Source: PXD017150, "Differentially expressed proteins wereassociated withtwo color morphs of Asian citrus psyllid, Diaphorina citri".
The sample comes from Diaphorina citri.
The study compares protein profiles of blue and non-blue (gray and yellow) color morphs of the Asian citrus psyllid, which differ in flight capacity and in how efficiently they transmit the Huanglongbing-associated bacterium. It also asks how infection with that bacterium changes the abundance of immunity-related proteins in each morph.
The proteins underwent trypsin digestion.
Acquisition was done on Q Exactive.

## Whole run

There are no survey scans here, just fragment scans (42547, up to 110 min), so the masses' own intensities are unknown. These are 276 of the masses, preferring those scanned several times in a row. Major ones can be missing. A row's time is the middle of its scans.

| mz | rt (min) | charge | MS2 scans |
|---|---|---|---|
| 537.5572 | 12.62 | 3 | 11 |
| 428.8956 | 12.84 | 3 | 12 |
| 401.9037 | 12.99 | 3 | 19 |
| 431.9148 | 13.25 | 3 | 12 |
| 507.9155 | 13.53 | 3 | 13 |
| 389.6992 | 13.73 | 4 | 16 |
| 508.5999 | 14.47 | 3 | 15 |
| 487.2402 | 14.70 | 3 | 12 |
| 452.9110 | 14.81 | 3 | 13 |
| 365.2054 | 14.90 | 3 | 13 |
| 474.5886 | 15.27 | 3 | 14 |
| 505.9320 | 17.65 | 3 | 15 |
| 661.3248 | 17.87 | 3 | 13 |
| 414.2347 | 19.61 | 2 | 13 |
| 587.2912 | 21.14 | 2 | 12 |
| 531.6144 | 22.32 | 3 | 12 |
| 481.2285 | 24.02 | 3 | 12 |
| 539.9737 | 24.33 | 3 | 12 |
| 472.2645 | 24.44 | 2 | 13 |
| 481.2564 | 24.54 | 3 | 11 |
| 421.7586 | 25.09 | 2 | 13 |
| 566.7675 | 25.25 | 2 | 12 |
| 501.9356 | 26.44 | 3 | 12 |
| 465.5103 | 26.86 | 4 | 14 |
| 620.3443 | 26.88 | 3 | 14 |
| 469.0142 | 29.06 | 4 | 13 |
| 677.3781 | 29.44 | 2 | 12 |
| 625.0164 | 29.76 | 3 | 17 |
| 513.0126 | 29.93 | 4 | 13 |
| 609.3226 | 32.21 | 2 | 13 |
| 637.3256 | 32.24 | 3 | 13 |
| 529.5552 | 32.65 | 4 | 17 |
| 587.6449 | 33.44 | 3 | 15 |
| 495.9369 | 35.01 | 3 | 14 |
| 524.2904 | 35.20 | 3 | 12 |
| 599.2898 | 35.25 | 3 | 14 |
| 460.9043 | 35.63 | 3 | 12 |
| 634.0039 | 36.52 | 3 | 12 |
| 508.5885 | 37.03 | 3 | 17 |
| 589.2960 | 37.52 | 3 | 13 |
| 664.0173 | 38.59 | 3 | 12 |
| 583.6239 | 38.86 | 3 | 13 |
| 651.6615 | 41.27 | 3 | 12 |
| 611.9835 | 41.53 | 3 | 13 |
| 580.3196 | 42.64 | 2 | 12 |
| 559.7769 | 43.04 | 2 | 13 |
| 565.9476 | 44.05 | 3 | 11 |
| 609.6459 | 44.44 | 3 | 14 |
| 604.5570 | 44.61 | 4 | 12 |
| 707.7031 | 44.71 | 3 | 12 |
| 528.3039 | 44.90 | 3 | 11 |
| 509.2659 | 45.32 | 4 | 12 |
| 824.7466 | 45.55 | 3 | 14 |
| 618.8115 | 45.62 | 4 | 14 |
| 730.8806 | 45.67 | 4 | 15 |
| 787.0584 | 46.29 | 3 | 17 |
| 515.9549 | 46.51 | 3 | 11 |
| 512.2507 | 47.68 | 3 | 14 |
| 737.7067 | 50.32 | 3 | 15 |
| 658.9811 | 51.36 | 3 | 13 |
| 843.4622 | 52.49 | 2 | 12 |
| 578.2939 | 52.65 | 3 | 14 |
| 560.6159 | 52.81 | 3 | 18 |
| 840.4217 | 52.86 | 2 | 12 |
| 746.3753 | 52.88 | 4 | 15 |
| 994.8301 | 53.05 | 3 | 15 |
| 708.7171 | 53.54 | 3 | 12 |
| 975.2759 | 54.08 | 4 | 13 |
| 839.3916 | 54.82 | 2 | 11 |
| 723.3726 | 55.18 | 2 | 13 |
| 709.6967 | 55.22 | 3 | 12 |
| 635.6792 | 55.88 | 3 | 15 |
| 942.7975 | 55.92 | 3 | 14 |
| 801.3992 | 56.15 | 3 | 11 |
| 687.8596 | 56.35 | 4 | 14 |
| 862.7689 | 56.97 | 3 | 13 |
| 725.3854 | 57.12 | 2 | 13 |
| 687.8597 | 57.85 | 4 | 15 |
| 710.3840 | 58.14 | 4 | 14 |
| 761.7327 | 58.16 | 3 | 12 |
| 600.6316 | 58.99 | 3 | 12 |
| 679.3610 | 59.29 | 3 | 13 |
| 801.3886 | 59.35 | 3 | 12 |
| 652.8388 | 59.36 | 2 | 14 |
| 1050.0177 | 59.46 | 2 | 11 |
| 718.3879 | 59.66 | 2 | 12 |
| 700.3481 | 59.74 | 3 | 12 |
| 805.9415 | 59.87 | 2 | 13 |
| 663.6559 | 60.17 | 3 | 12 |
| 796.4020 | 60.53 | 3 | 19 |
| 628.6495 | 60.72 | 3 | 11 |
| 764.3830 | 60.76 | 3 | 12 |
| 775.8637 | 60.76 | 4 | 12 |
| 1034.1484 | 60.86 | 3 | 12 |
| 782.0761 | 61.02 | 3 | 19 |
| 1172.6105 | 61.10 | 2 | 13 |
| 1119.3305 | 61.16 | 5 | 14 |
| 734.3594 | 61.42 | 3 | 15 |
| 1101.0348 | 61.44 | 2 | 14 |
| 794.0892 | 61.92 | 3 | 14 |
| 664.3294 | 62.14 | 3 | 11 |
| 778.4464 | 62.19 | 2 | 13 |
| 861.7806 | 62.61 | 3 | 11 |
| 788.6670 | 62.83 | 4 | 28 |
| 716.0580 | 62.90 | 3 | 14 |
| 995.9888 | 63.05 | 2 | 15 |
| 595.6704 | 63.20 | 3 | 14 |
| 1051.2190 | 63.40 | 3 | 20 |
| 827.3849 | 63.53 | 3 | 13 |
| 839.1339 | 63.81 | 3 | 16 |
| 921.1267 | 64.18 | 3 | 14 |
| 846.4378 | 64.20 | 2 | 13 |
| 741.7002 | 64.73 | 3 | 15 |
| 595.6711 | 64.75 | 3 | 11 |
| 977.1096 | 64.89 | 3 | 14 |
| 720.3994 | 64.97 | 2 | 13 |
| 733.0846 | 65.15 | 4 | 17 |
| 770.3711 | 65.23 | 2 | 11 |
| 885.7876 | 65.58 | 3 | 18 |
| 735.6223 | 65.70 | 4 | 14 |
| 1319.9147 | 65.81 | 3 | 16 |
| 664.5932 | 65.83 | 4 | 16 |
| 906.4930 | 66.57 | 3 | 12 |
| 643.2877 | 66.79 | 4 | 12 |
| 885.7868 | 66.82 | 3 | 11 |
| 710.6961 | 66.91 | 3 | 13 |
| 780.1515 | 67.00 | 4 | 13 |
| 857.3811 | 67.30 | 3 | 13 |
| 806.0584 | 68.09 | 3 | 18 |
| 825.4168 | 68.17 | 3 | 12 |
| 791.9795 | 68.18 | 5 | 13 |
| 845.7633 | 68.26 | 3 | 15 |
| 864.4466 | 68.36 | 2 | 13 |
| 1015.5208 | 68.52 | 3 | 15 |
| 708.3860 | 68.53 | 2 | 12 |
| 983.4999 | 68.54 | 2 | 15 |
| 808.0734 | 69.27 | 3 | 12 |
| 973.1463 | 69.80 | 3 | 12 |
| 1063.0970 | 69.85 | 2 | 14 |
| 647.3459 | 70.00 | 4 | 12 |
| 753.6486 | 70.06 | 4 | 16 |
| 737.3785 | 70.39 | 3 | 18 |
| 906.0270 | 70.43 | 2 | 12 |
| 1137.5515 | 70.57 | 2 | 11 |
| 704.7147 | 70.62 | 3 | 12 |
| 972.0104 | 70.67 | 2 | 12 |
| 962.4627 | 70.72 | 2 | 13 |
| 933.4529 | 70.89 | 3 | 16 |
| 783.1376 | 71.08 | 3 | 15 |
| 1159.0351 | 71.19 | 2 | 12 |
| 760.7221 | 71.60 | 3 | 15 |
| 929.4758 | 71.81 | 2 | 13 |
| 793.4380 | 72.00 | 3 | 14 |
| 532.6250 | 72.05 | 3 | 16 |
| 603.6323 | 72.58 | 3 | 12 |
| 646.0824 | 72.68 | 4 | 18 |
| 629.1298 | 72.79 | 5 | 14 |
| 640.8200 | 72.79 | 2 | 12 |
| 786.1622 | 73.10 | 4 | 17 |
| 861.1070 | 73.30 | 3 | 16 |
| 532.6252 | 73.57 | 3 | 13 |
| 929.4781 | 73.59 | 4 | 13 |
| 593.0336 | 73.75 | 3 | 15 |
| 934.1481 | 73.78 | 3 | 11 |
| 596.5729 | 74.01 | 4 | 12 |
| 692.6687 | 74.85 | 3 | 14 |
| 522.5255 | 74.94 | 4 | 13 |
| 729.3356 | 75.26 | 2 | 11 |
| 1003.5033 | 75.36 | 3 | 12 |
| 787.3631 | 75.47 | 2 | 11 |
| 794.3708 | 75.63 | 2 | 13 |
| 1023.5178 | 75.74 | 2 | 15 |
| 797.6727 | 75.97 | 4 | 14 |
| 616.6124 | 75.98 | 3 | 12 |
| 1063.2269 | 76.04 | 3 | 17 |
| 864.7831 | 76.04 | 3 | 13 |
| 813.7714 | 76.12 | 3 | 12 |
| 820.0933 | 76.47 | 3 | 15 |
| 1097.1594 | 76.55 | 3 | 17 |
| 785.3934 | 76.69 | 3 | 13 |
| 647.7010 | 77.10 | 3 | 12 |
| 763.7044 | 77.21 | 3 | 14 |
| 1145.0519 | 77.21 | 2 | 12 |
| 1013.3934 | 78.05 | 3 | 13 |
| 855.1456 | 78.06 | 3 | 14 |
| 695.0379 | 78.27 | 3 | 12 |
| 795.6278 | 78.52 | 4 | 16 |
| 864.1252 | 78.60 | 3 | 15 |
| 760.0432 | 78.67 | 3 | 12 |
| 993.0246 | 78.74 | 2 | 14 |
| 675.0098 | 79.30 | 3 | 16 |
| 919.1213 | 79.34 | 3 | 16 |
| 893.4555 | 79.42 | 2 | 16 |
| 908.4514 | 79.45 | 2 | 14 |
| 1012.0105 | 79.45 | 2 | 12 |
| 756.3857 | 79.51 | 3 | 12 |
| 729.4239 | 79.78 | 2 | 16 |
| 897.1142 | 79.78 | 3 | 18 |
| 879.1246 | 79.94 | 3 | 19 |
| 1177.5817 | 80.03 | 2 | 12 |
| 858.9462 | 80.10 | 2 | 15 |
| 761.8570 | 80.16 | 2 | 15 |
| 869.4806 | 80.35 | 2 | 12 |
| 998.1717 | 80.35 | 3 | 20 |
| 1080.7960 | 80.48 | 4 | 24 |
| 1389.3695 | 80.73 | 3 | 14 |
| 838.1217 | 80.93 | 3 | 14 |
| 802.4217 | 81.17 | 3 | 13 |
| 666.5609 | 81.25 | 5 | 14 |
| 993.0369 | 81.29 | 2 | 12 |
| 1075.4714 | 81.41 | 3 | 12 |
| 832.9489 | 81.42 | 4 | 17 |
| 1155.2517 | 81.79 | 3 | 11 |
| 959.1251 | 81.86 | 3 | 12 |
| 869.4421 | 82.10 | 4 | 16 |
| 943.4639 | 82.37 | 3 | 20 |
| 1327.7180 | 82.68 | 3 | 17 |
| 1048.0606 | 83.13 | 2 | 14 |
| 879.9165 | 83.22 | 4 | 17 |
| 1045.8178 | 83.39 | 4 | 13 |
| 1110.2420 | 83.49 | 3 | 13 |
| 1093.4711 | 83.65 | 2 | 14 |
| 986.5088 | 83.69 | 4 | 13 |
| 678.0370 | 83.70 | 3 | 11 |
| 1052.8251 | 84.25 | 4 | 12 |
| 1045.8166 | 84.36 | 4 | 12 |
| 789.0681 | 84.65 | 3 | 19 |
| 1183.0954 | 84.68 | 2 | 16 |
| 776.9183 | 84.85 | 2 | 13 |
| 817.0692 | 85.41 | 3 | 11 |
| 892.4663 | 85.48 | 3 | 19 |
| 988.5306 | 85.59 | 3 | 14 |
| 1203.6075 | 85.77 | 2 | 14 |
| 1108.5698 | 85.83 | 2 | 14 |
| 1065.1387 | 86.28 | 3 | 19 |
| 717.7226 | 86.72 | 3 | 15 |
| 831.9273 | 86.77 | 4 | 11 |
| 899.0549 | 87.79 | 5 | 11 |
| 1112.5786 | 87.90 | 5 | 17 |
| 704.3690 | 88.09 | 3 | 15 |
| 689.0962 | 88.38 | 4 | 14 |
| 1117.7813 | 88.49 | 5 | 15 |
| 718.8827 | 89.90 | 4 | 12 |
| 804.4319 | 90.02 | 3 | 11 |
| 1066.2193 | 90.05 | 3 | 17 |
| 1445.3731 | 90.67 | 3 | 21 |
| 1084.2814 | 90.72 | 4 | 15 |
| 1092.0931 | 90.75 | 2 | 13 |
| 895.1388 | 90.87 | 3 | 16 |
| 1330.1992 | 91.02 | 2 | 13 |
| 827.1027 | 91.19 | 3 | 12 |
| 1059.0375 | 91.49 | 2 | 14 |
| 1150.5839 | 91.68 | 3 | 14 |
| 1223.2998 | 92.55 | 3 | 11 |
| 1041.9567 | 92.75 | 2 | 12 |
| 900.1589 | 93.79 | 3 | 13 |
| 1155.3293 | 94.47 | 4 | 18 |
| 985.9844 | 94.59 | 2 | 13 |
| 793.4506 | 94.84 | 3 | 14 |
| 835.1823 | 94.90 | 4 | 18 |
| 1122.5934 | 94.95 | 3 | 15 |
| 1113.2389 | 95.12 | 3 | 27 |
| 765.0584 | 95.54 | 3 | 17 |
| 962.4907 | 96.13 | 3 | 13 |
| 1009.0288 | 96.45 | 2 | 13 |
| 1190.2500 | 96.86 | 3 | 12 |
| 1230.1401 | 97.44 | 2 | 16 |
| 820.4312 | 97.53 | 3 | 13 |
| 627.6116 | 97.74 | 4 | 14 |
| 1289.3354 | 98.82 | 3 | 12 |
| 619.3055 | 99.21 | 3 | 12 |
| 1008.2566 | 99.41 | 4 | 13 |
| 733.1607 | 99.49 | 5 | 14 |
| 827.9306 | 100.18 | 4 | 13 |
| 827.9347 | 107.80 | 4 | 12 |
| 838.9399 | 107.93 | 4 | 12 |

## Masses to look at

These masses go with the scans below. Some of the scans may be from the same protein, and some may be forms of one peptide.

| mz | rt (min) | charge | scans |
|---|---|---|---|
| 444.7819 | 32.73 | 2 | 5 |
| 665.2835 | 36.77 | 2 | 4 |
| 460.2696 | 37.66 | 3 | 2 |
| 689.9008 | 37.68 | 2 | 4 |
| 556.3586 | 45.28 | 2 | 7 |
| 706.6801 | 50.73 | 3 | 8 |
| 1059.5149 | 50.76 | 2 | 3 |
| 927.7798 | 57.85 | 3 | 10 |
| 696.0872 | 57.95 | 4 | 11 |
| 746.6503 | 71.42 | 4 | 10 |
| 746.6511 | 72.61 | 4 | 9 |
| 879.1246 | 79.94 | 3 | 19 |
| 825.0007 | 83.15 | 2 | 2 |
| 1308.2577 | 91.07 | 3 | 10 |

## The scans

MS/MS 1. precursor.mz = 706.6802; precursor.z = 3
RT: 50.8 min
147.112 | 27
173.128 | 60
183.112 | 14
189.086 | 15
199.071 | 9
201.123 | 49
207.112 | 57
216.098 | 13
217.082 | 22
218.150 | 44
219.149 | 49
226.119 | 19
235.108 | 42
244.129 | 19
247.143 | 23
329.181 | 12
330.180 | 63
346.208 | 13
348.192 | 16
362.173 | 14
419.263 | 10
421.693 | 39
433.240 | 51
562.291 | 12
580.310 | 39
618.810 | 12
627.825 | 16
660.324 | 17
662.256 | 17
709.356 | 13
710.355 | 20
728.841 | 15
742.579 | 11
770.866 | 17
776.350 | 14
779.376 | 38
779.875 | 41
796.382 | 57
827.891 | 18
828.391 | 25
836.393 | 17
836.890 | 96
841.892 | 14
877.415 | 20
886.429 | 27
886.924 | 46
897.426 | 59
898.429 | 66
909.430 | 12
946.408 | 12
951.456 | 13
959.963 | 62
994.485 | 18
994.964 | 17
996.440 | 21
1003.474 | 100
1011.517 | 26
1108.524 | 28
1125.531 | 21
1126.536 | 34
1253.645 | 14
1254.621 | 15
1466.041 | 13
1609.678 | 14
Assigned peaks:
ion	m/z
y1+ +K	147.112
y2+ +A	218.150
y3+ +Q	346.208
y4+ +S	433.240
y5+ +F	580.310
y6+ +E	709.356
y7+ +S	796.382
y8+ +T	897.426
y10+ +DI	1125.531
y11+ +K	1253.645
y15++	836.393
b2+ +IS	201.123
b3+ +F	348.192
b5+ +VD	562.291
b10+	1108.524
b16++	886.924
y3-NH3+	329.181
y11-NH3++	618.810
y15-NH3++	827.891
y16-NH3++	877.415
b2-H2O+	183.112
b3-H2O+	330.180
a2+	173.128
FVD internal	362.173
y15-NH3++ M+1	828.391
y8+ M+1	898.429
Peptide matches:
1. ISFVDTSDKDITSEFSQAK (confidence 99%)
Protein: LOW QUALITY PROTEIN: apolipophorins-like (LOC103505251, A0A3Q0IJI9)

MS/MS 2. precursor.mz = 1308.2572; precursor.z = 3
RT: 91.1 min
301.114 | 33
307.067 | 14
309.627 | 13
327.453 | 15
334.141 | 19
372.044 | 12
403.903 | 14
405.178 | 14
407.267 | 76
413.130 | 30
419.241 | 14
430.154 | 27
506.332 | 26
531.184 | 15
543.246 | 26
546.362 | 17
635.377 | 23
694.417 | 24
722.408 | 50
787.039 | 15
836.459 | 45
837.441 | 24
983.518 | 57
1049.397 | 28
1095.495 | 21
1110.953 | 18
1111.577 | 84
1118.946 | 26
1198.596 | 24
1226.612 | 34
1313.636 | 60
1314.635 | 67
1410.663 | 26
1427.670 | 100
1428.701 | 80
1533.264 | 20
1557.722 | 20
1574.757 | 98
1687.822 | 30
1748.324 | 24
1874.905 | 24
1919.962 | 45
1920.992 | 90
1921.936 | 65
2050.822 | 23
Assigned peaks:
ion	m/z
y3+ +FLK	407.267
y4+ +V	506.332
y5+ +E	635.377
y6+ +S	722.408
y7+ +N	836.459
y8+ +F	983.518
y10+ +GA	1111.577
y11+ +D	1226.612
y12+ +S	1313.636
y13+ +N	1427.670
y14+ +F	1574.757
y15+ +I	1687.822
b3+ +GNE	301.114
b4+ +E	430.154
b5+ +L	543.246
y13-NH3+	1410.663
y14-NH3+	1557.722
b4-NH3+	413.130
FAD internal	334.141
AFAD internal	405.178
DHDY internal	531.184
y12+ M+1	1314.635
Peptide matches:
1. GNEELSDTLDIDHDYNAFADIFNSDGAFNSEVFLK (confidence 90%)
Protein: LOW QUALITY PROTEIN: apolipophorins-like (LOC103505251, A0A3Q0IJI9)

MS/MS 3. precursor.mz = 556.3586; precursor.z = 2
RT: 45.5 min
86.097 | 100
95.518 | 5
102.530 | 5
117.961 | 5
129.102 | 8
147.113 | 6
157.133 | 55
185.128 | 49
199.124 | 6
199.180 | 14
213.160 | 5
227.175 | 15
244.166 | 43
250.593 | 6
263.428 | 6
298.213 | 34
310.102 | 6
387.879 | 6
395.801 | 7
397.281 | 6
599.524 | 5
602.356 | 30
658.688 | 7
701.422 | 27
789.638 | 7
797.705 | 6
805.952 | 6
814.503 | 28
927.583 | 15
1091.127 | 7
Assigned peaks:
ion	m/z
y1+ +K	147.113
y2+ +P	244.166
y6+	602.356
y7+ +V	701.422
y8+ +L	814.503
y9+ +I	927.583
b2+ +AI	185.128
b3+ +I	298.213
y1-H2O+	129.102
a2+	157.133
II-CO internal	199.180
LV internal	213.160
II internal	227.175
immonium L/I	86.097
Peptide matches:
1. AIILVGSTLPK (confidence 99%)
Protein: LOW QUALITY PROTEIN: apolipophorins-like (LOC103505251, A0A3Q0IJI9)

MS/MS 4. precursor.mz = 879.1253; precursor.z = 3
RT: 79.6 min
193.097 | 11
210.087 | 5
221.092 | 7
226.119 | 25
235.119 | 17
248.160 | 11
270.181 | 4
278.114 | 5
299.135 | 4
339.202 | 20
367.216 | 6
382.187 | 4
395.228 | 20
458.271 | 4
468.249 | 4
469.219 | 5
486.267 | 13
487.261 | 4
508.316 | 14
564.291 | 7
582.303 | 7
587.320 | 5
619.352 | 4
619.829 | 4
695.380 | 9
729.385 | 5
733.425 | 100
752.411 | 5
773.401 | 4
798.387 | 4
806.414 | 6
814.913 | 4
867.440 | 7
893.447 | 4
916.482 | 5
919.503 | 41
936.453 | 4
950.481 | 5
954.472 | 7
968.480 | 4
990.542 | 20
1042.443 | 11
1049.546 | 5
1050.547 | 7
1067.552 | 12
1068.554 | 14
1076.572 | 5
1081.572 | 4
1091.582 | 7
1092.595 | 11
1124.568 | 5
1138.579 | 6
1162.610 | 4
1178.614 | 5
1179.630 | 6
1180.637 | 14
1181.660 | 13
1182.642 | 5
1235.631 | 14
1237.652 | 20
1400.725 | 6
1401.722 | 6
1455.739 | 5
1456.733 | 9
Assigned peaks:
ion	m/z
y2+ +TK	248.160
y3+ +F	395.228
y4+ +L	508.316
y6+ +PQ	733.425
y6++	367.216
y7+ +W	919.503
y8+ +A	990.542
y9+ +T	1091.582
y10+ +S	1178.614
y11+ +G	1235.631
y13+ +GY	1455.739
b3+ +VGL	270.181
b8+	867.440
b9+ +S	954.472
b10+ +L	1067.552
b11+ +I	1180.637
b12+ +G	1237.652
b13+ +Y	1400.725
b14++ +G	729.385
y5-NH3+	619.352
y8-NH3++	487.261
y20-NH3++	1124.568
b5-H2O+	468.249
b9-H2O+	936.453
b10-H2O+	1049.546
b11-H2O+	1162.610
GY-CO internal	193.097
GY internal	221.092
PQ internal	226.119
PH internal	235.119
GYG internal	278.114
PQL internal	339.202
PHF internal	382.187
PHFS internal	469.219
PHFSL internal	582.303
PQLFT internal	587.320
b10+ M+1	1068.554
b13+ M+1	1401.722
Peptide matches:
1. VGLTDPHFSLIGYGSTAWPQLFTK (confidence 99%)
Protein: LOW QUALITY PROTEIN: apolipophorins-like (LOC103505251, A0A3Q0IJI9)

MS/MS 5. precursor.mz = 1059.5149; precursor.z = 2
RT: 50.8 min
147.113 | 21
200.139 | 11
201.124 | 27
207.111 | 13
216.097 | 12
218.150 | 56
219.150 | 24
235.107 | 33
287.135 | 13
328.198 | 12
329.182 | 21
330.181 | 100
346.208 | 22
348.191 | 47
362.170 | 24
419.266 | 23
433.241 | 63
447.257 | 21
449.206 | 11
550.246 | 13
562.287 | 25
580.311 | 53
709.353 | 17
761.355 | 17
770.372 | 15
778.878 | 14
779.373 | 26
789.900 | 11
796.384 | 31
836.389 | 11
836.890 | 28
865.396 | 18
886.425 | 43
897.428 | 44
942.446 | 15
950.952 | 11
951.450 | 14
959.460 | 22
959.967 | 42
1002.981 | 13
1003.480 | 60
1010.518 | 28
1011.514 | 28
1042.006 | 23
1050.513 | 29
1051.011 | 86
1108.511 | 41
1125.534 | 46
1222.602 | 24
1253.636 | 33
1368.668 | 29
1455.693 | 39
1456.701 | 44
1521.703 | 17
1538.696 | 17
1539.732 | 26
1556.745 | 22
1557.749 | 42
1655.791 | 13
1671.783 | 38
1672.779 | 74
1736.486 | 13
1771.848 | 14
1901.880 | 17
The same neutral mass as scan 1, at another charge and at about the same time. Shared peaks include scan 1's y4+, y5+, y6+, y7+, y8+, y10+, y11+ and y15++.
Assigned peaks:
ion	m/z
y1+ +K	147.113
y2+ +A	218.150
y3+ +Q	346.208
y4+ +S	433.241
y5+ +F	580.311
y6+ +E	709.353
y7+ +S	796.384
y8+ +T	897.428
y9+ +I	1010.518
y10+ +D	1125.534
y11+ +K	1253.636
y12+ +D	1368.668
y13+ +S	1455.693
y14+ +T	1556.745
y14++	778.878
y15+ +D	1671.783
y15++	836.389
y17++ +FV	959.460
y18++ +S	1002.981
b2+ +IS	201.124
b3+ +F	348.191
b4+ +V	447.257
b5+ +D	562.287
b8+ +TSD	865.396
b10+ +KD	1108.511
b17++	950.952
y2-H2O+	200.139
y3-H2O+	328.198
y3-NH3+	329.182
y14-NH3+	1539.732
y14-NH3++	770.372
b3-H2O+	330.181
b14-NH3+	1521.703
b14-NH3++	761.355
b17-NH3++	942.446
a4+	419.266
parent-H2O++	1050.513
parent-NH3++	1051.011
SF-CO internal	207.111
SQ internal	216.097
SF internal	235.107
SQA internal	287.135
FVD internal	362.170
SFVD internal	449.206
y14++ M+1	779.373
b17++ M+1	951.450
y17++ M+1	959.967
y9+ M+1	1011.514
y13+ M+1	1456.701
y15+ M+1	1672.779
Peptide matches:
1. ISFVDTSDKDITSEFSQAK (confidence 99%)
Protein: LOW QUALITY PROTEIN: apolipophorins-like (LOC103505251, A0A3Q0IJI9)

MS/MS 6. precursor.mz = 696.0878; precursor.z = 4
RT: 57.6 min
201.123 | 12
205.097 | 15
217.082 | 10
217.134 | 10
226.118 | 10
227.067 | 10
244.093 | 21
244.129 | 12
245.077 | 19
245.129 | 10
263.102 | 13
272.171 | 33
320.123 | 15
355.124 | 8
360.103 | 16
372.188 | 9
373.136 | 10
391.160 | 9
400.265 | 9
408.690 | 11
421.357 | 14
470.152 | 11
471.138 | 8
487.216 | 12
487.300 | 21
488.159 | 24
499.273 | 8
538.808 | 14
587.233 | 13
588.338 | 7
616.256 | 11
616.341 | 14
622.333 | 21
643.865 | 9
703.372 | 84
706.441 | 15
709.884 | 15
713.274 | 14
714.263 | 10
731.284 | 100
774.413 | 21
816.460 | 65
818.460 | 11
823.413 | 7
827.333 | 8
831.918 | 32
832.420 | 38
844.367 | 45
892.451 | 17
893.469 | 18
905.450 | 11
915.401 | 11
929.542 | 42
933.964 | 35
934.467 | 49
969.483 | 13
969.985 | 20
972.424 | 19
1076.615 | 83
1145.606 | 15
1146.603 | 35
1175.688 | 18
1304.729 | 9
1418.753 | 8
Assigned peaks:
ion	m/z
y2+ +PR	272.171
y3+ +K	400.265
y4+ +S	487.300
y5+ +E	616.341
y6+ +S	703.372
y7+ +L	816.460
y8+ +L	929.542
y9+ +F	1076.615
y9++	538.808
y10+ +V	1175.688
y10++	588.338
y12+ +DQ	1418.753
y12++	709.884
y13++ +E	774.413
y14++ +D	831.918
y15++ +F	905.450
y16++ +G	933.964
y17++ +A	969.483
b2+ +DK	244.129
b3+ +Q	372.188
b4+ +D	487.216
b5+ +E	616.256
b6+ +D	731.284
b7+ +I	844.367
b8+ +A	915.401
b9+ +G	972.424
y11-NH3++	643.865
y14-NH3++	823.413
b2-H2O+	226.118
b6-H2O+	713.274
b6-NH3+	714.263
b7-NH3+	827.333
LS internal	201.123
GF internal	205.097
SE internal	217.082
DE-H2O internal	227.067
QD internal	244.093
DE internal	245.077
FD internal	263.102
GFD internal	320.123
QDE-H2O internal	355.124
DED internal	360.103
QDE internal	373.136
AGFD internal	391.160
QDED internal	488.159
y14++ M+1	832.420
y16++ M+1	934.467
y17++ M+1	969.985
Peptide matches:
1. DKQDEDIAGFDEDQVFLLSESKPR (confidence 99%)
Protein: LOW QUALITY PROTEIN: apolipophorins-like (LOC103505251, A0A3Q0IJI9)

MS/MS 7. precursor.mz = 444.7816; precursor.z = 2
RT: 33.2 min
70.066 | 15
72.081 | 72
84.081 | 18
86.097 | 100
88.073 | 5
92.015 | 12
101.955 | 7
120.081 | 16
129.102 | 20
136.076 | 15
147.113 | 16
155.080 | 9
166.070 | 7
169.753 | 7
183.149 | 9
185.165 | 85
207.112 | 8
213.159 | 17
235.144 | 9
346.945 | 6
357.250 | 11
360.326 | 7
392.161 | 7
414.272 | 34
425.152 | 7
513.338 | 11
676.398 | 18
Assigned peaks:
ion	m/z
y1+ +K	147.113
y3+ +PI	357.250
y4+ +G	414.272
y5+ +V	513.338
y6+ +Y	676.398
b2+ +VI	213.159
y1-H2O+	129.102
a2+	185.165
GP internal	155.080
immonium P	70.066
immonium V	72.081
immonium K-NH3	84.081
immonium L/I	86.097
immonium Y	136.076
Peptide matches:
1. VIYVGPIK (confidence 99%)
Protein: LOW QUALITY PROTEIN: apolipophorins-like (LOC103505251, A0A3Q0IJI9)

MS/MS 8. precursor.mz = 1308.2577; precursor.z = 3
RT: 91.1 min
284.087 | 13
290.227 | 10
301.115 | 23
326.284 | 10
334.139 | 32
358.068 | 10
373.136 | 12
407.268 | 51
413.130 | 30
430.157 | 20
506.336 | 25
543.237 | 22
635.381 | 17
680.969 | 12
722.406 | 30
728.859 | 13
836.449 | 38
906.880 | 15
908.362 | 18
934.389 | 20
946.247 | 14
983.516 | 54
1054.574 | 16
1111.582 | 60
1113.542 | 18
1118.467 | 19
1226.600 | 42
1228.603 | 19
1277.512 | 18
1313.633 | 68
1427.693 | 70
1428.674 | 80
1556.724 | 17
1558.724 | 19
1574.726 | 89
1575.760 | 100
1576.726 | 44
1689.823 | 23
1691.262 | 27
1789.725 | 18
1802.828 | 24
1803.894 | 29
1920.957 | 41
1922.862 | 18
Same precursor as scan 2 and at about the same time. Shared peaks include that scan's y6+, y7+, y8+, y10+, y11+, y12+, y13+ and y14+.
Assigned peaks:
ion	m/z
y3+ +FLK	407.268
y4+ +V	506.336
y5+ +E	635.381
y6+ +S	722.406
y7+ +N	836.449
y8+ +F	983.516
y9+ +A	1054.574
y10+ +G	1111.582
y11+ +D	1226.600
y12+ +S	1313.633
y13+ +N	1427.693
y14+ +F	1574.726
y16+ +DI	1802.828
b3+ +GNE	301.115
b4+ +E	430.157
b5+ +L	543.237
b20++	1118.467
y14-H2O+	1556.724
b3-NH3+	284.087
b4-NH3+	413.130
FAD internal	334.139
NEE internal	373.136
Peptide matches:
1. GNEELSDTLDIDHDYNAFADIFNSDGAFNSEVFLK (confidence 99%)
Protein: LOW QUALITY PROTEIN: apolipophorins-like (LOC103505251, A0A3Q0IJI9)

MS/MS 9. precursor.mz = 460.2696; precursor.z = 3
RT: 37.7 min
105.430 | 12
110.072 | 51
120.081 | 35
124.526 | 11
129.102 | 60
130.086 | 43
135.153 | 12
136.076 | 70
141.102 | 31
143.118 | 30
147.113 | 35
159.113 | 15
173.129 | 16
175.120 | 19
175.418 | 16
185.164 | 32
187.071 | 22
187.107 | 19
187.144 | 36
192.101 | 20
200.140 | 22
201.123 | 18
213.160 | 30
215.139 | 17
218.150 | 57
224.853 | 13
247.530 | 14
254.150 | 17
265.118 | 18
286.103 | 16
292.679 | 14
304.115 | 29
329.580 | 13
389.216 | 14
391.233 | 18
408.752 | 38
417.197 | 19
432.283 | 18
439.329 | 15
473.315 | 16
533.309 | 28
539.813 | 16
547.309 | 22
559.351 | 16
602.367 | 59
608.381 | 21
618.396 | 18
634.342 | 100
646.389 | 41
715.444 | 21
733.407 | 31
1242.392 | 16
Assigned peaks:
ion	m/z
y1+ +K	147.113
y2+ +A	218.150
y4+ +TI	432.283
y5+ +D	547.309
y6+ +S	634.342
y7+ +V	733.407
b5+	533.309
b6+ +I	646.389
y1-H2O+	129.102
y1-NH3+	130.086
y2-H2O+	200.140
y2-NH3+	201.123
a6+	618.396
SDT-H2O internal	286.103
SDT internal	304.115
SDTI internal	417.197
immonium F	120.081
Peptide matches:
1. KVFTGIVSDTIAK (confidence 99%)
Protein: LOW QUALITY PROTEIN: apolipophorins-like (LOC103505251, A0A3Q0IJI9)

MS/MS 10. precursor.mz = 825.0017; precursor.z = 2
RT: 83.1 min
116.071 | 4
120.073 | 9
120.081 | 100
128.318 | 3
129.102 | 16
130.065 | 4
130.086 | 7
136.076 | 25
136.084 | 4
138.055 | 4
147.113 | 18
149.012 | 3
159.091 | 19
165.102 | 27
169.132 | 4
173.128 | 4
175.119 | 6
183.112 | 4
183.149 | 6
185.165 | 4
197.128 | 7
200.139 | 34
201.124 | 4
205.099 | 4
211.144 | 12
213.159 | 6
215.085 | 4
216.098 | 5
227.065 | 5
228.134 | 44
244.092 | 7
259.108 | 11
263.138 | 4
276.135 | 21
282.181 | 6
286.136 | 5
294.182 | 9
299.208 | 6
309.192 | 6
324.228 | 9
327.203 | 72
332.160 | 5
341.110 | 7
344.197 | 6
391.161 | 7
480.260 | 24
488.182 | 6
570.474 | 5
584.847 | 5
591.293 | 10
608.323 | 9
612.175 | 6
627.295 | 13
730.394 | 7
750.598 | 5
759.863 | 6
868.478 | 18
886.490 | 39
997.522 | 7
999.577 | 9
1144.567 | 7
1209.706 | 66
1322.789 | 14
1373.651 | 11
Assigned peaks:
ion	m/z
y1+ +K	147.113
y8+	886.490
y9+ +I	999.577
y11+ +PL	1209.706
y12+ +L	1322.789
b2+ +NL	228.134
b3+ +V	327.203
y1-H2O+	129.102
y1-NH3+	130.086
y8-H2O+	868.478
b3-H2O+	309.192
a2+	200.139
a3+	299.208
IPA internal	282.181
LPL internal	324.228
PALTED internal	627.295
Peptide matches:
1. NLVLPLIPALTEDLK (confidence 90%)
Protein: LOW QUALITY PROTEIN: apolipophorins-like (LOC103505251, A0A3Q0IJI9)

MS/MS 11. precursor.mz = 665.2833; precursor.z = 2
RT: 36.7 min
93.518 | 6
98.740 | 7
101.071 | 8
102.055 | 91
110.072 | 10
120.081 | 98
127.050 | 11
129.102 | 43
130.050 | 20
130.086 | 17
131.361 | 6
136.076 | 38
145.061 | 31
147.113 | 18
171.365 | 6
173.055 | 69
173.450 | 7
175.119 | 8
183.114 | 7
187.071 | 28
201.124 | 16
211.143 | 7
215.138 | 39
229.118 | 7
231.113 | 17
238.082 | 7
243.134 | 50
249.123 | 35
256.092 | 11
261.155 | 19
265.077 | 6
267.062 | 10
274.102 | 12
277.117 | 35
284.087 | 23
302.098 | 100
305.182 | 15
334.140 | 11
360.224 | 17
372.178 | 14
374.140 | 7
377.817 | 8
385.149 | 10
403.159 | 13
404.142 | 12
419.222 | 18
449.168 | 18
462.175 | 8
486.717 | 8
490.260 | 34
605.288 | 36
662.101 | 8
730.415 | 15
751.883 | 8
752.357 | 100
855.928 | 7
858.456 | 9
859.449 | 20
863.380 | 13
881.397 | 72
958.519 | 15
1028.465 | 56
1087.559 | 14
Assigned peaks:
ion	m/z
y1+ +K	147.113
y3+ +SA	305.182
y4+ +N	419.222
y5+ +A	490.260
y6+ +D	605.288
y7+ +F	752.357
y8+ +E	881.397
y9+ +F	1028.465
b2+ +DG	173.055
b3+ +E	302.098
b4+ +F	449.168
y1-H2O+	129.102
y1-NH3+	130.086
y2-NH3+	201.124
y8-H2O+	863.380
b3-H2O+	284.087
a2+	145.061
a3+	274.102
GE internal	187.071
EF-CO internal	249.123
EF internal	277.117
GEF internal	334.140
immonium E	102.055
immonium F	120.081
Peptide matches:
1. DGEFEFDANSAK (confidence 99%)
Protein: LOW QUALITY PROTEIN: apolipophorins-like (LOC103505251, A0A3Q0IJI9)

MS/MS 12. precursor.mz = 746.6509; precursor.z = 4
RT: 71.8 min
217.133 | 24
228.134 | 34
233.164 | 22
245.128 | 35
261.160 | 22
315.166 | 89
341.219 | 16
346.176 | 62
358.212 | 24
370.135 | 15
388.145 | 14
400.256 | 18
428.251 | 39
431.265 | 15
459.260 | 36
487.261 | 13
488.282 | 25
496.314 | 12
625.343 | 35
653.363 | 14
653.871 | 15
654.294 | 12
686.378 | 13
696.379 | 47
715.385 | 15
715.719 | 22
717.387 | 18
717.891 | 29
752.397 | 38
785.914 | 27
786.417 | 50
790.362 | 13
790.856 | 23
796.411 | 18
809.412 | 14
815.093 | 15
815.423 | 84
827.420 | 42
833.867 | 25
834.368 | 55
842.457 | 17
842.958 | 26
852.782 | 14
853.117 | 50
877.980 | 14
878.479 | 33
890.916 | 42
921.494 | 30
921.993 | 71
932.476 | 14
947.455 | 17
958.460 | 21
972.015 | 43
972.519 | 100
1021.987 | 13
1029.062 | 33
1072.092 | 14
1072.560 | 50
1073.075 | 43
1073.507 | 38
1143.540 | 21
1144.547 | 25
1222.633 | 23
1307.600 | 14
Assigned peaks:
ion	m/z
y5+	487.261
y12++	653.363
y13++ +Q	717.387
y14++ +H	785.914
y15++ +L	842.457
y16++ +A	877.980
y17++ +S	921.494
y18++ +T	972.015
y23+++	815.093
y24+++ +L	852.782
b3+ +SLN	315.166
b4+ +L	428.251
a4+	400.256
LNL internal	341.219
GDQS internal	388.145
y13++ M+1	717.891
y14++ M+1	786.417
y15++ M+1	842.958
Peptide matches:
1. SLNLLGDQSLTSALHQAAIYPFRPGSAR (confidence 90%)
Protein: LOW QUALITY PROTEIN: apolipophorins-like (LOC103505251, A0A3Q0IJI9)
Probably co-isolated: TPFLLSGTDYANMMAHELAR, charge 3, m/z 746.69; its peaks: b3+ 346.176, b4+ 459.260, y4+ 488.282, y5+ 625.343, y6+ 696.379, y7+ 827.420, b9+ 932.476, y8+ 958.460, y10+ 1143.540

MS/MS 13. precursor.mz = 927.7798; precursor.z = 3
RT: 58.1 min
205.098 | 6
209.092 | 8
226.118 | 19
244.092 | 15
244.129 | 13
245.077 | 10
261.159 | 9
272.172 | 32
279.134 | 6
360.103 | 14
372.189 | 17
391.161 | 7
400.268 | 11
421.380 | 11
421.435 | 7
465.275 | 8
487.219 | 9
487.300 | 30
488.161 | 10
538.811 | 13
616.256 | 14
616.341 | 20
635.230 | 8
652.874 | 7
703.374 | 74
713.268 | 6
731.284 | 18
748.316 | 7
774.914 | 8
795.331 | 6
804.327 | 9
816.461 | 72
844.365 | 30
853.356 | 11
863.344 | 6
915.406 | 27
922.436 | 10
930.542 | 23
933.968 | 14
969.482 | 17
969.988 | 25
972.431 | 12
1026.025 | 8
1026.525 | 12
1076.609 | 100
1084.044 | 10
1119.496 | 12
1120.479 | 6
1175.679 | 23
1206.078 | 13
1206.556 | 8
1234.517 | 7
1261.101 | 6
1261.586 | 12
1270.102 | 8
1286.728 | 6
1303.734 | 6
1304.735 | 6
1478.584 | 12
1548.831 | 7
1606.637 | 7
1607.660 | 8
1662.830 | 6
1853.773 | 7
The same neutral mass as scan 6, at another charge and at about the same time. Shared peaks include that scan's y5+, y6+, y7+, y9+, y9++, y10+, y16++ and y17++.
Assigned peaks:
ion	m/z
y2+ +PR	272.172
y3+ +K	400.268
y4+ +S	487.300
y5+ +E	616.341
y6+ +S	703.374
y7+ +L	816.461
y8++ +L	465.275
y9+ +F	1076.609
y9++	538.811
y10+ +V	1175.679
y11+ +Q	1303.734
y14+ +DED	1662.830
y16++ +GF	933.968
y17++ +A	969.482
y18++ +I	1026.025
b2+ +DK	244.129
b3+ +Q	372.189
b4+ +D	487.219
b5+ +E	616.256
b6+ +D	731.284
b7+ +I	844.365
b8+ +A	915.406
b9+ +G	972.431
b10+ +F	1119.496
b11+ +D	1234.517
b13+ +ED	1478.584
b14+ +Q	1606.637
b15++ +V	853.356
y22-NH3++	1261.101
b2-H2O+	226.118
b6-H2O+	713.268
GF internal	205.098
QD internal	244.092
DE internal	245.077
FL internal	261.159
DED internal	360.103
AGFD internal	391.161
QDED internal	488.161
y17++ M+1	969.988
y18++ M+1	1026.525
y11+ M+1	1304.735
Peptide matches:
1. DKQDEDIAGFDEDQVFLLSESKPR (confidence 99%)
Protein: LOW QUALITY PROTEIN: apolipophorins-like (LOC103505251, A0A3Q0IJI9)

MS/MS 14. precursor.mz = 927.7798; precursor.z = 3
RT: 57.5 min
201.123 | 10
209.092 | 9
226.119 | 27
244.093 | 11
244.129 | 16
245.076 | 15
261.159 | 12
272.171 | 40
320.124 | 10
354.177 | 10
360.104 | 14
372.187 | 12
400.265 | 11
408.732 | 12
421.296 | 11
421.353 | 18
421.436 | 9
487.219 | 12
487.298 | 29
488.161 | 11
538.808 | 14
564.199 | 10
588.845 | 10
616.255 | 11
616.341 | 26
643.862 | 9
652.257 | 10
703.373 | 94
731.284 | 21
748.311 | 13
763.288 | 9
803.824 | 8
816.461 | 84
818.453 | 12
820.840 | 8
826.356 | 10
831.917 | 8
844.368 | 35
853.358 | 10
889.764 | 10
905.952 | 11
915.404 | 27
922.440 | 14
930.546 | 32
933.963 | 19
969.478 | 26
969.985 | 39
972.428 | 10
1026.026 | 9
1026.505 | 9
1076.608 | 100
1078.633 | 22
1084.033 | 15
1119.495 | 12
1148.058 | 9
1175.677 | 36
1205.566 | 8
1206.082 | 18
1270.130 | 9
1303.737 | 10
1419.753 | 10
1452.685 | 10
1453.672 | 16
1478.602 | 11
Same precursor as scan 13. The peaks in common include scan 13's y7+, y9+, y9++, y10+, y11+, y16++, y17++ and y18++.
Assigned peaks:
ion	m/z
y2+ +PR	272.171
y3+ +K	400.265
y4+ +S	487.298
y5+ +E	616.341
y6+ +S	703.373
y7+ +L	816.461
y7++	408.732
y9+ +FL	1076.608
y9++	538.808
y10+ +V	1175.677
y11+ +Q	1303.737
y14++ +DED	831.917
y16++ +GF	933.963
y17++ +A	969.478
y18++ +I	1026.026
y20++ +ED	1148.058
y21++ +D	1205.566
b2+ +DK	244.129
b3+ +Q	372.187
b4+ +D	487.219
b5+ +E	616.255
b6+ +D	731.284
b7+ +I	844.368
b8+ +A	915.404
b9+ +G	972.428
b10+ +F	1119.495
b13+ +DED	1478.602
b14++ +Q	803.824
b15++ +V	853.358
y11-NH3++	643.862
b2-H2O+	226.119
b3-H2O+	354.177
b7-H2O+	826.356
LS internal	201.123
QD internal	244.093
DE internal	245.076
FL internal	261.159
GFD internal	320.124
DED internal	360.104
QDED internal	488.161
y17++ M+1	969.985
Peptide matches:
1. DKQDEDIAGFDEDQVFLLSESKPR (confidence 99%)
Protein: LOW QUALITY PROTEIN: apolipophorins-like (LOC103505251, A0A3Q0IJI9)

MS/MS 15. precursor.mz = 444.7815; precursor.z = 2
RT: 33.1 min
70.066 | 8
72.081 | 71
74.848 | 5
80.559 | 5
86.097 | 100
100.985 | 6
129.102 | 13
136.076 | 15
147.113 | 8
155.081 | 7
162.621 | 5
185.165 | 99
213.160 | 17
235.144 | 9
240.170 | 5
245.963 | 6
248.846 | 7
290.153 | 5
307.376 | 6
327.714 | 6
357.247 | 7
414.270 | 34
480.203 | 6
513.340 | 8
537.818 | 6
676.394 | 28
The same precursor as scan 7 and at about the same time. Shared peaks include scan 7's b2+, y1+, y3+, y4+, y5+ and y6+.
Assigned peaks:
ion	m/z
y1+ +K	147.113
y3+ +PI	357.247
y4+ +G	414.270
y5+ +V	513.340
y6+ +Y	676.394
b2+ +VI	213.160
y1-H2O+	129.102
a2+	185.165
GP internal	155.081
immonium P	70.066
immonium V	72.081
immonium L/I	86.097
immonium Y	136.076
Peptide matches:
1. VIYVGPIK (confidence 99%)
Protein: LOW QUALITY PROTEIN: apolipophorins-like (LOC103505251, A0A3Q0IJI9)

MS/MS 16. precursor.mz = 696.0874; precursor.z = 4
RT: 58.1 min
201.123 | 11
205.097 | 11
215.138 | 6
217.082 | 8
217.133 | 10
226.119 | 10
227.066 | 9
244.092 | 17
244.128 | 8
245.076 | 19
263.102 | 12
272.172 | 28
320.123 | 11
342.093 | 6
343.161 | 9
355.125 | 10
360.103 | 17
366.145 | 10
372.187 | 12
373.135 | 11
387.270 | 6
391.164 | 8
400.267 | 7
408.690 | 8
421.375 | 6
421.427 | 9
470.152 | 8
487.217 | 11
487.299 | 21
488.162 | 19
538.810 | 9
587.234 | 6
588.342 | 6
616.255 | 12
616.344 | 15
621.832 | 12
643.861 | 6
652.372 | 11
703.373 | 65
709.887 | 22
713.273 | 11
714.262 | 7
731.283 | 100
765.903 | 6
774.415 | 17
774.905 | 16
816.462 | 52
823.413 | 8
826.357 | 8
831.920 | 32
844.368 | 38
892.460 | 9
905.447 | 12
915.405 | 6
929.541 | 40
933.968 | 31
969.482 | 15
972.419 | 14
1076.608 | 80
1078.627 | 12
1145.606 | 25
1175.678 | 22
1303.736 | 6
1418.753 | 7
The same precursor as scan 6. The peaks in common include scan 6's y10+, y10++, y12+, y12++, y14++, y15++, y16++ and y17++.
Assigned peaks:
ion	m/z
y2+ +PR	272.172
y3+ +K	400.267
y4+ +S	487.299
y5+ +E	616.344
y6+ +S	703.373
y7+ +L	816.462
y8+ +L	929.541
y9+ +F	1076.608
y9++	538.810
y10+ +V	1175.678
y10++	588.342
y11+ +Q	1303.736
y11++	652.372
y12+ +D	1418.753
y12++	709.887
y14++ +DE	831.920
y15++ +F	905.447
y16++ +G	933.968
y17++ +A	969.482
b2+ +DK	244.128
b3+ +Q	372.187
b4+ +D	487.217
b5+ +E	616.255
b6+ +D	731.283
b6++	366.145
b7+ +I	844.368
b8+ +A	915.405
b9+ +G	972.419
y11-NH3++	643.861
y14-NH3++	823.413
b2-H2O+	226.119
b6-H2O+	713.273
b6-NH3+	714.262
b7-H2O+	826.357
LS internal	201.123
GF internal	205.097
SE internal	217.082
DE-H2O internal	227.066
QD internal	244.092
DE internal	245.076
FD internal	263.102
GFD internal	320.123
DED-H2O internal	342.093
DQV internal	343.161
QDE-H2O internal	355.125
DED internal	360.103
QDE internal	373.135
AGFD internal	391.164
QDED internal	488.162
Peptide matches:
1. DKQDEDIAGFDEDQVFLLSESKPR (confidence 99%)
Protein: LOW QUALITY PROTEIN: apolipophorins-like (LOC103505251, A0A3Q0IJI9)

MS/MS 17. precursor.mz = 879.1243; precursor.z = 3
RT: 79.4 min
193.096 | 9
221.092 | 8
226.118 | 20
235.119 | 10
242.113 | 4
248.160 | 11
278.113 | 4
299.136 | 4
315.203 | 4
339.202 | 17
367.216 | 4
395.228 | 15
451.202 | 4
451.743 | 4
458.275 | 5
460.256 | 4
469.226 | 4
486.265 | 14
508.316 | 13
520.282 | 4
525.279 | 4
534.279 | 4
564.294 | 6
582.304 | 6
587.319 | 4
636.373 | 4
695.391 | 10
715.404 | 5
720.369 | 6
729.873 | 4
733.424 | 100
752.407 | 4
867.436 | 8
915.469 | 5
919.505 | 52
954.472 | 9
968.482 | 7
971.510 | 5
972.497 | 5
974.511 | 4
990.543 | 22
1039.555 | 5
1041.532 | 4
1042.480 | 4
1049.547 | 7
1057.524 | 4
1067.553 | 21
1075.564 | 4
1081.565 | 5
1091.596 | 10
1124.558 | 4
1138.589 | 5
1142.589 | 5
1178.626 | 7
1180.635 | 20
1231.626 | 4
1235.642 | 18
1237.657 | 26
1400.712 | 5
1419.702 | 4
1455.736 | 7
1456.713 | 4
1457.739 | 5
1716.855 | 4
Same precursor as scan 4 and at about the same time. Recurring here: that scan's y6+, y6++, y7+, y8+, y9+, y10+, y11+ and y13+.
Assigned peaks:
ion	m/z
y2+ +TK	248.160
y3+ +F	395.228
y4+ +L	508.316
y5+ +Q	636.373
y6+ +P	733.424
y6++	367.216
y7+ +W	919.505
y7++	460.256
y8+ +A	990.543
y9+ +T	1091.596
y10+ +S	1178.626
y11+ +G	1235.642
y13+ +GY	1455.736
y19++	1075.564
b7+	720.369
b8+ +F	867.436
b9+ +S	954.472
b10+ +L	1067.553
b10++	534.279
b11+ +I	1180.635
b12+ +G	1237.657
b13+ +Y	1400.712
b14+ +G	1457.739
b17+ +STA	1716.855
y7-NH3++	451.743
y20-NH3++	1124.558
y22-NH3++	1231.626
b10-H2O+	1049.547
b10-H2O++	525.279
a10+	1039.555
GY-CO internal	193.096
GY internal	221.092
PQ internal	226.118
PH internal	235.119
GYG internal	278.113
PQL internal	339.202
PHFSL internal	582.304
PQLFT internal	587.319
PHFSLI internal	695.391
Peptide matches:
1. VGLTDPHFSLIGYGSTAWPQLFTK (confidence 99%)
Protein: LOW QUALITY PROTEIN: apolipophorins-like (LOC103505251, A0A3Q0IJI9)

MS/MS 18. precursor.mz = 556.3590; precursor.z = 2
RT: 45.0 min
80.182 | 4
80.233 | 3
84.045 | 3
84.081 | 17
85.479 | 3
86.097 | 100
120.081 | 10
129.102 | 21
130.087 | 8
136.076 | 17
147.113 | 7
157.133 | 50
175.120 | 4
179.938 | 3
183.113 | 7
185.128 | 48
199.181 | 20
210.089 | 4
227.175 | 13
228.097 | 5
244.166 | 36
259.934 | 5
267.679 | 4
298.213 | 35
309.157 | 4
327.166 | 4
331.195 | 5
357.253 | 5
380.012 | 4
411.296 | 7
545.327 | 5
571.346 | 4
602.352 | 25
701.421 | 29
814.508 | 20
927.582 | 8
The same precursor as scan 3. Recurring here: scan 3's b2+, b3+, y1+, y2+, y6+, y7+, y8+ and y9+.
Assigned peaks:
ion	m/z
y1+ +K	147.113
y2+ +P	244.166
y3+ +L	357.253
y5+ +ST	545.327
y6+ +G	602.352
y7+ +V	701.421
y8+ +L	814.508
y9+ +I	927.582
b2+ +AI	185.128
b3+ +I	298.213
b4+ +L	411.296
y1-H2O+	129.102
y1-NH3+	130.087
a2+	157.133
II-CO internal	199.181
II internal	227.175
immonium K-NH3	84.081
immonium L/I	86.097
Peptide matches:
1. AIILVGSTLPK (confidence 99%)
Protein: LOW QUALITY PROTEIN: apolipophorins-like (LOC103505251, A0A3Q0IJI9)

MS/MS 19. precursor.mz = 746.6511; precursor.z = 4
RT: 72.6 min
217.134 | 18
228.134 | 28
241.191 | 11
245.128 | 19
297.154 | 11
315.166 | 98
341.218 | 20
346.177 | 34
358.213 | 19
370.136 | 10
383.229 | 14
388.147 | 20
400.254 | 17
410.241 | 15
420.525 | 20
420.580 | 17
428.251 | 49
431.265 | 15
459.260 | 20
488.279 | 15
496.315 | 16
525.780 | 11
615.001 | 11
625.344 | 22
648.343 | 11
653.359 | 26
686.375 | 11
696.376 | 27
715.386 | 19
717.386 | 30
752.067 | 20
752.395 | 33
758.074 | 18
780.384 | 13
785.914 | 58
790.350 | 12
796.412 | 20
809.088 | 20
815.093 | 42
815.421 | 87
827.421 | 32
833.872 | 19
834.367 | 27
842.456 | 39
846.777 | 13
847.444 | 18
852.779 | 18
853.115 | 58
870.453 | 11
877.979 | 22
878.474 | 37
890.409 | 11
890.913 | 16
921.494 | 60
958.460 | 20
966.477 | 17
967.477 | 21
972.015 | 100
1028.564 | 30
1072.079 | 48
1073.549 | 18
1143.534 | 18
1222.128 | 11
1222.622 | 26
Same precursor as scan 12. Shared peaks include scan 12's y13++, y14++, y15++, y16++, y17++, y18++, y23+++ and y24+++.
Assigned peaks:
ion	m/z
y9++	525.780
y12++ +AAI	653.359
y13++ +Q	717.386
y14++ +H	785.914
y15++ +L	842.456
y16++ +A	877.979
y17++ +S	921.494
y18++ +T	972.015
y18+++	648.343
y19++ +L	1028.564
y20++ +S	1072.079
y23++ +GDQ	1222.128
y23+++	815.093
y24+++ +L	852.779
b3+ +SLN	315.166
b4+ +L	428.251
y6-H2O+	625.344
y8-NH3+	870.453
b3-H2O+	297.154
b4-H2O+	410.241
a4+	400.254
PF-CO internal	217.134
LN internal	228.134
PF internal	245.128
LNL internal	341.218
GDQS internal	388.147
y23+++ M+1	815.421
y16++ M+1	878.474
y23++ M+1	1222.622
Peptide matches:
1. SLNLLGDQSLTSALHQAAIYPFRPGSAR (confidence 90%)
Protein: LOW QUALITY PROTEIN: apolipophorins-like (LOC103505251, A0A3Q0IJI9)

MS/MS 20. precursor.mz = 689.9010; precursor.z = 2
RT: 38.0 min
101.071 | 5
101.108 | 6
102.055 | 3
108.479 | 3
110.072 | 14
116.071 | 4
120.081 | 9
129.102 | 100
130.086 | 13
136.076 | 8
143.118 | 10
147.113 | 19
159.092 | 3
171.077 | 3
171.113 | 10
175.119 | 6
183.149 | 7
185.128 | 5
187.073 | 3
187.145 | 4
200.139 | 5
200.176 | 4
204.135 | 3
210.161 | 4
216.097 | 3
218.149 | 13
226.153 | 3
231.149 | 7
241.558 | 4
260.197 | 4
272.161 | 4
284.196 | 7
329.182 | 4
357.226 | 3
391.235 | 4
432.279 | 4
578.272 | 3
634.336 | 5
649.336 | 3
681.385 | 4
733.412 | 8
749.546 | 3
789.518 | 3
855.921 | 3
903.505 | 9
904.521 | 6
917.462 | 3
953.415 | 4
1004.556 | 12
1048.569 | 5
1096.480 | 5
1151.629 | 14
Same neutral mass as scan 9, at another charge and at about the same time. Recurring here: scan 9's y1+, y2+, y4+, y6+ and y7+.
Assigned peaks:
ion	m/z
y1+ +K	147.113
y2+ +A	218.149
y4+ +TI	432.279
y6+ +SD	634.336
y7+ +V	733.412
y9+ +GI	903.505
y10+ +T	1004.556
y11+ +F	1151.629
b10+	1048.569
y1-H2O+	129.102
y1-NH3+	130.086
y2-H2O+	200.139
b2-H2O+	210.161
b3-H2O+	357.226
a1+	101.108
a2+	200.176
parent-NH3++	681.385
TGI internal	272.161
immonium F	120.081
Peptide matches:
1. KVFTGIVSDTIAK (confidence 99%)
Protein: LOW QUALITY PROTEIN: apolipophorins-like (LOC103505251, A0A3Q0IJI9)

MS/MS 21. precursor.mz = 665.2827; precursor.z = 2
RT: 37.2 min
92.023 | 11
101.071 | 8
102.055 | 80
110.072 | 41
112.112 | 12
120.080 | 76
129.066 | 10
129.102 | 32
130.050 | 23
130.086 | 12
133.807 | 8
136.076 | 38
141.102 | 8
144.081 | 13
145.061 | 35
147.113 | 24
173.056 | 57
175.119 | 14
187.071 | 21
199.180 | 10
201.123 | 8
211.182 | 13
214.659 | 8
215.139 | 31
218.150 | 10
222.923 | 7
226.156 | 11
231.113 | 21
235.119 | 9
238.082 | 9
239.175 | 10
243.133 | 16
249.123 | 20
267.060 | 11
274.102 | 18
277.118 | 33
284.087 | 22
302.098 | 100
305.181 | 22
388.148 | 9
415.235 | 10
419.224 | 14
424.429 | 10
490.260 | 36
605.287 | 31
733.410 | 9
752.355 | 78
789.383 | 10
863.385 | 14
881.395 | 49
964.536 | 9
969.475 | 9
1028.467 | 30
The same precursor as scan 11. Shared peaks include that scan's y1+, y3+, y4+, y5+, y6+, y7+, y8+ and y9+.
Assigned peaks:
ion	m/z
y1+ +K	147.113
y2+ +A	218.150
y3+ +S	305.181
y4+ +N	419.224
y5+ +A	490.260
y6+ +D	605.287
y7+ +F	752.355
y8+ +E	881.395
y9+ +F	1028.467
b2+ +DG	173.056
b3+ +E	302.098
y1-H2O+	129.102
y1-NH3+	130.086
y2-NH3+	201.123
y8-H2O+	863.385
b3-H2O+	284.087
a2+	145.061
a3+	274.102
GE internal	187.071
EF-CO internal	249.123
EF internal	277.118
immonium E	102.055
immonium F	120.080
Peptide matches:
1. DGEFEFDANSAK (confidence 99%)
Protein: LOW QUALITY PROTEIN: apolipophorins-like (LOC103505251, A0A3Q0IJI9)

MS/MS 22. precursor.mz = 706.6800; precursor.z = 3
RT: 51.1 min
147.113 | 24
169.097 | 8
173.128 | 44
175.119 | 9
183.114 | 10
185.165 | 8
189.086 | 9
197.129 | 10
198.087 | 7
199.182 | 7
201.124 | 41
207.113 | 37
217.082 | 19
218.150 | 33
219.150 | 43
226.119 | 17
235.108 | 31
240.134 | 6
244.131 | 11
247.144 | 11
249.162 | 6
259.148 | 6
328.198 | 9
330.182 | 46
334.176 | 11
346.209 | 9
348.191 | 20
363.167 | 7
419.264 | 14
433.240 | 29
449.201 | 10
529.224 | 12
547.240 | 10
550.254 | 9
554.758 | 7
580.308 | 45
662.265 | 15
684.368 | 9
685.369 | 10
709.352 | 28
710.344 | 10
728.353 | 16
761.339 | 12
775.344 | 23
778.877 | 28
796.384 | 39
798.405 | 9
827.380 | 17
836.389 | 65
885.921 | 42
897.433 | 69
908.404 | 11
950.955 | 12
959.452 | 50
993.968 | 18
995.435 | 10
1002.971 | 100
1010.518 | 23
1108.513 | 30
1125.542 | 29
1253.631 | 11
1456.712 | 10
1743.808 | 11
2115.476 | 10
Same precursor as scan 1 and at about the same time. Recurring here: scan 1's y4+, y5+, y6+, y7+, y8+, y10+, y11+ and y15++.
Assigned peaks:
ion	m/z
y1+ +K	147.113
y2+ +A	218.150
y3+ +Q	346.209
y4+ +S	433.240
y5+ +F	580.308
y6+ +E	709.352
y7+ +S	796.384
y8+ +T	897.433
y9+ +I	1010.518
y10+ +D	1125.542
y11+ +K	1253.631
y13++ +SD	728.353
y14++ +T	778.877
y15++ +D	836.389
y16++ +V	885.921
y17++ +F	959.452
y18++ +S	1002.971
b2+ +IS	201.124
b3+ +F	348.191
b10+	1108.513
b10++	554.758
b17++	950.955
y3-H2O+	328.198
y15-H2O++	827.380
y18-H2O++	993.968
b2-H2O+	183.114
b3-H2O+	330.182
a2+	173.128
TS internal	189.086
SF-CO internal	207.113
DT internal	217.082
FV-CO internal	219.150
SF internal	235.108
DK internal	244.131
FV internal	247.144
SFV internal	334.176
FSQ internal	363.167
SFVD internal	449.201
Peptide matches:
1. ISFVDTSDKDITSEFSQAK (confidence 99%)
Protein: LOW QUALITY PROTEIN: apolipophorins-like (LOC103505251, A0A3Q0IJI9)

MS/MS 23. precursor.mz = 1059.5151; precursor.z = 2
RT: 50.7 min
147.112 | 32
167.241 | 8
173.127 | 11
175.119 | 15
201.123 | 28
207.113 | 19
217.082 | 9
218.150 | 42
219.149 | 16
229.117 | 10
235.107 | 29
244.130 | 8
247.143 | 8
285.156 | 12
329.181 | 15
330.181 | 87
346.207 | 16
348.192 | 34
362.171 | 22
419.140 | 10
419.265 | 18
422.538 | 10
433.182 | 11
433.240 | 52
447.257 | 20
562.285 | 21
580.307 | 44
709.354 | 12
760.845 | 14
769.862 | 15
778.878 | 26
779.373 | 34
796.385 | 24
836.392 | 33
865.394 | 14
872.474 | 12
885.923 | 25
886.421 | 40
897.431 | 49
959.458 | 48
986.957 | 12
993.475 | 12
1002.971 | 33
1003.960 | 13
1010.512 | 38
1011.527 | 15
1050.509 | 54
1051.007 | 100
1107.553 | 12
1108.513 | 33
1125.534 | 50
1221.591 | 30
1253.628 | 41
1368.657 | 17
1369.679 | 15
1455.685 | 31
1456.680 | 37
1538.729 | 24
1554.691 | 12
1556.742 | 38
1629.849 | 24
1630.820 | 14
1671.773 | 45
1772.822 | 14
Same precursor as scan 5 and at about the same time. Shared peaks include scan 5's y12+, y13+, y14+, y14++, y15+, y15++, y17++ and y18++.
Assigned peaks:
ion	m/z
y1+ +K	147.112
y2+ +A	218.150
y3+ +Q	346.207
y4+ +S	433.240
y5+ +F	580.307
y6+ +E	709.354
y7+ +S	796.385
y8+ +T	897.431
y9+ +I	1010.512
y10+ +D	1125.534
y11+ +K	1253.628
y12+ +D	1368.657
y13+ +S	1455.685
y14+ +T	1556.742
y14++	778.878
y15+ +D	1671.773
y15++	836.392
y16++ +V	885.923
y17++ +F	959.458
y18++ +S	1002.971
b2+ +IS	201.123
b3+ +F	348.192
b4+ +V	447.257
b5+ +D	562.285
b8+ +TSD	865.394
b9+ +K	993.475
b10+ +D	1108.513
b11+ +I	1221.591
b14+ +TSE	1538.729
b14++	769.862
b16+ +FS	1772.822
y3-NH3+	329.181
b3-H2O+	330.181
a2+	173.127
a4+	419.265
parent-H2O++	1050.509
parent-NH3++	1051.007
SF-CO internal	207.113
DT internal	217.082
FV-CO internal	219.149
DI internal	229.117
SF internal	235.107
DK internal	244.130
FV internal	247.143
FVD internal	362.171
DTSD internal	419.140
y14++ M+1	779.373
y16++ M+1	886.421
y13+ M+1	1456.680
Peptide matches:
1. ISFVDTSDKDITSEFSQAK (confidence 99%)
Protein: LOW QUALITY PROTEIN: apolipophorins-like (LOC103505251, A0A3Q0IJI9)

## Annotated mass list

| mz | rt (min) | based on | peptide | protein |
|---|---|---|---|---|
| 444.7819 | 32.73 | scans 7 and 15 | VIYVGPIK | LOW QUALITY PROTEIN: apolipophorins-like (A0A3Q0IJI9) |
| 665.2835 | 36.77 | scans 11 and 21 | DGEFEFDANSAK | LOW QUALITY PROTEIN: apolipophorins-like (A0A3Q0IJI9) |
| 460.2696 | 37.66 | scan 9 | KVFTGIVSDTIAK | LOW QUALITY PROTEIN: apolipophorins-like (A0A3Q0IJI9) |
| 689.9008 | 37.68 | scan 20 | KVFTGIVSDTIAK | LOW QUALITY PROTEIN: apolipophorins-like (A0A3Q0IJI9) |
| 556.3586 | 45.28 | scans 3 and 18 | AIILVGSTLPK | LOW QUALITY PROTEIN: apolipophorins-like (A0A3Q0IJI9) |
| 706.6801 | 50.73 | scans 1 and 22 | ISFVDTSDKDITSEFSQAK | LOW QUALITY PROTEIN: apolipophorins-like (A0A3Q0IJI9) |
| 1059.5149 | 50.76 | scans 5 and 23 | ISFVDTSDKDITSEFSQAK | LOW QUALITY PROTEIN: apolipophorins-like (A0A3Q0IJI9) |
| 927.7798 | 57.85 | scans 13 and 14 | DKQDEDIAGFDEDQVFLLSESKPR | LOW QUALITY PROTEIN: apolipophorins-like (A0A3Q0IJI9) |
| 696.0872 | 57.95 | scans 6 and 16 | DKQDEDIAGFDEDQVFLLSESKPR | LOW QUALITY PROTEIN: apolipophorins-like (A0A3Q0IJI9) |
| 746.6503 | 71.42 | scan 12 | SLNLLGDQSLTSALHQAAIYPFRPGSAR | LOW QUALITY PROTEIN: apolipophorins-like (A0A3Q0IJI9) |
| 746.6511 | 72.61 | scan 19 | SLNLLGDQSLTSALHQAAIYPFRPGSAR | LOW QUALITY PROTEIN: apolipophorins-like (A0A3Q0IJI9) |
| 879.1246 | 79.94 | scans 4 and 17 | VGLTDPHFSLIGYGSTAWPQLFTK | LOW QUALITY PROTEIN: apolipophorins-like (A0A3Q0IJI9) |
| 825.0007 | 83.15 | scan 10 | NLVLPLIPALTEDLK | LOW QUALITY PROTEIN: apolipophorins-like (A0A3Q0IJI9) |
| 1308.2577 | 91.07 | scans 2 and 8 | GNEELSDTLDIDHDYNAFADIFNSDGAFNSEVFLK | LOW QUALITY PROTEIN: apolipophorins-like (A0A3Q0IJI9) |

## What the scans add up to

- Scans 1, 2, 3, 4, 5, 6, 7, 8, 9, 10, 11, 12, 13, 14, 15, 16, 17, 18, 19, 20, 21, 22 and 23: 10 peptides of LOW QUALITY PROTEIN: apolipophorins-like (LOC103505251, A0A3Q0IJI9). These scans cover residues 2846-2860, 2862-2916, 2928-2966, 2989-2996, 3001-3024, 3028-3062 and 3069-3081 of its 3116 residues.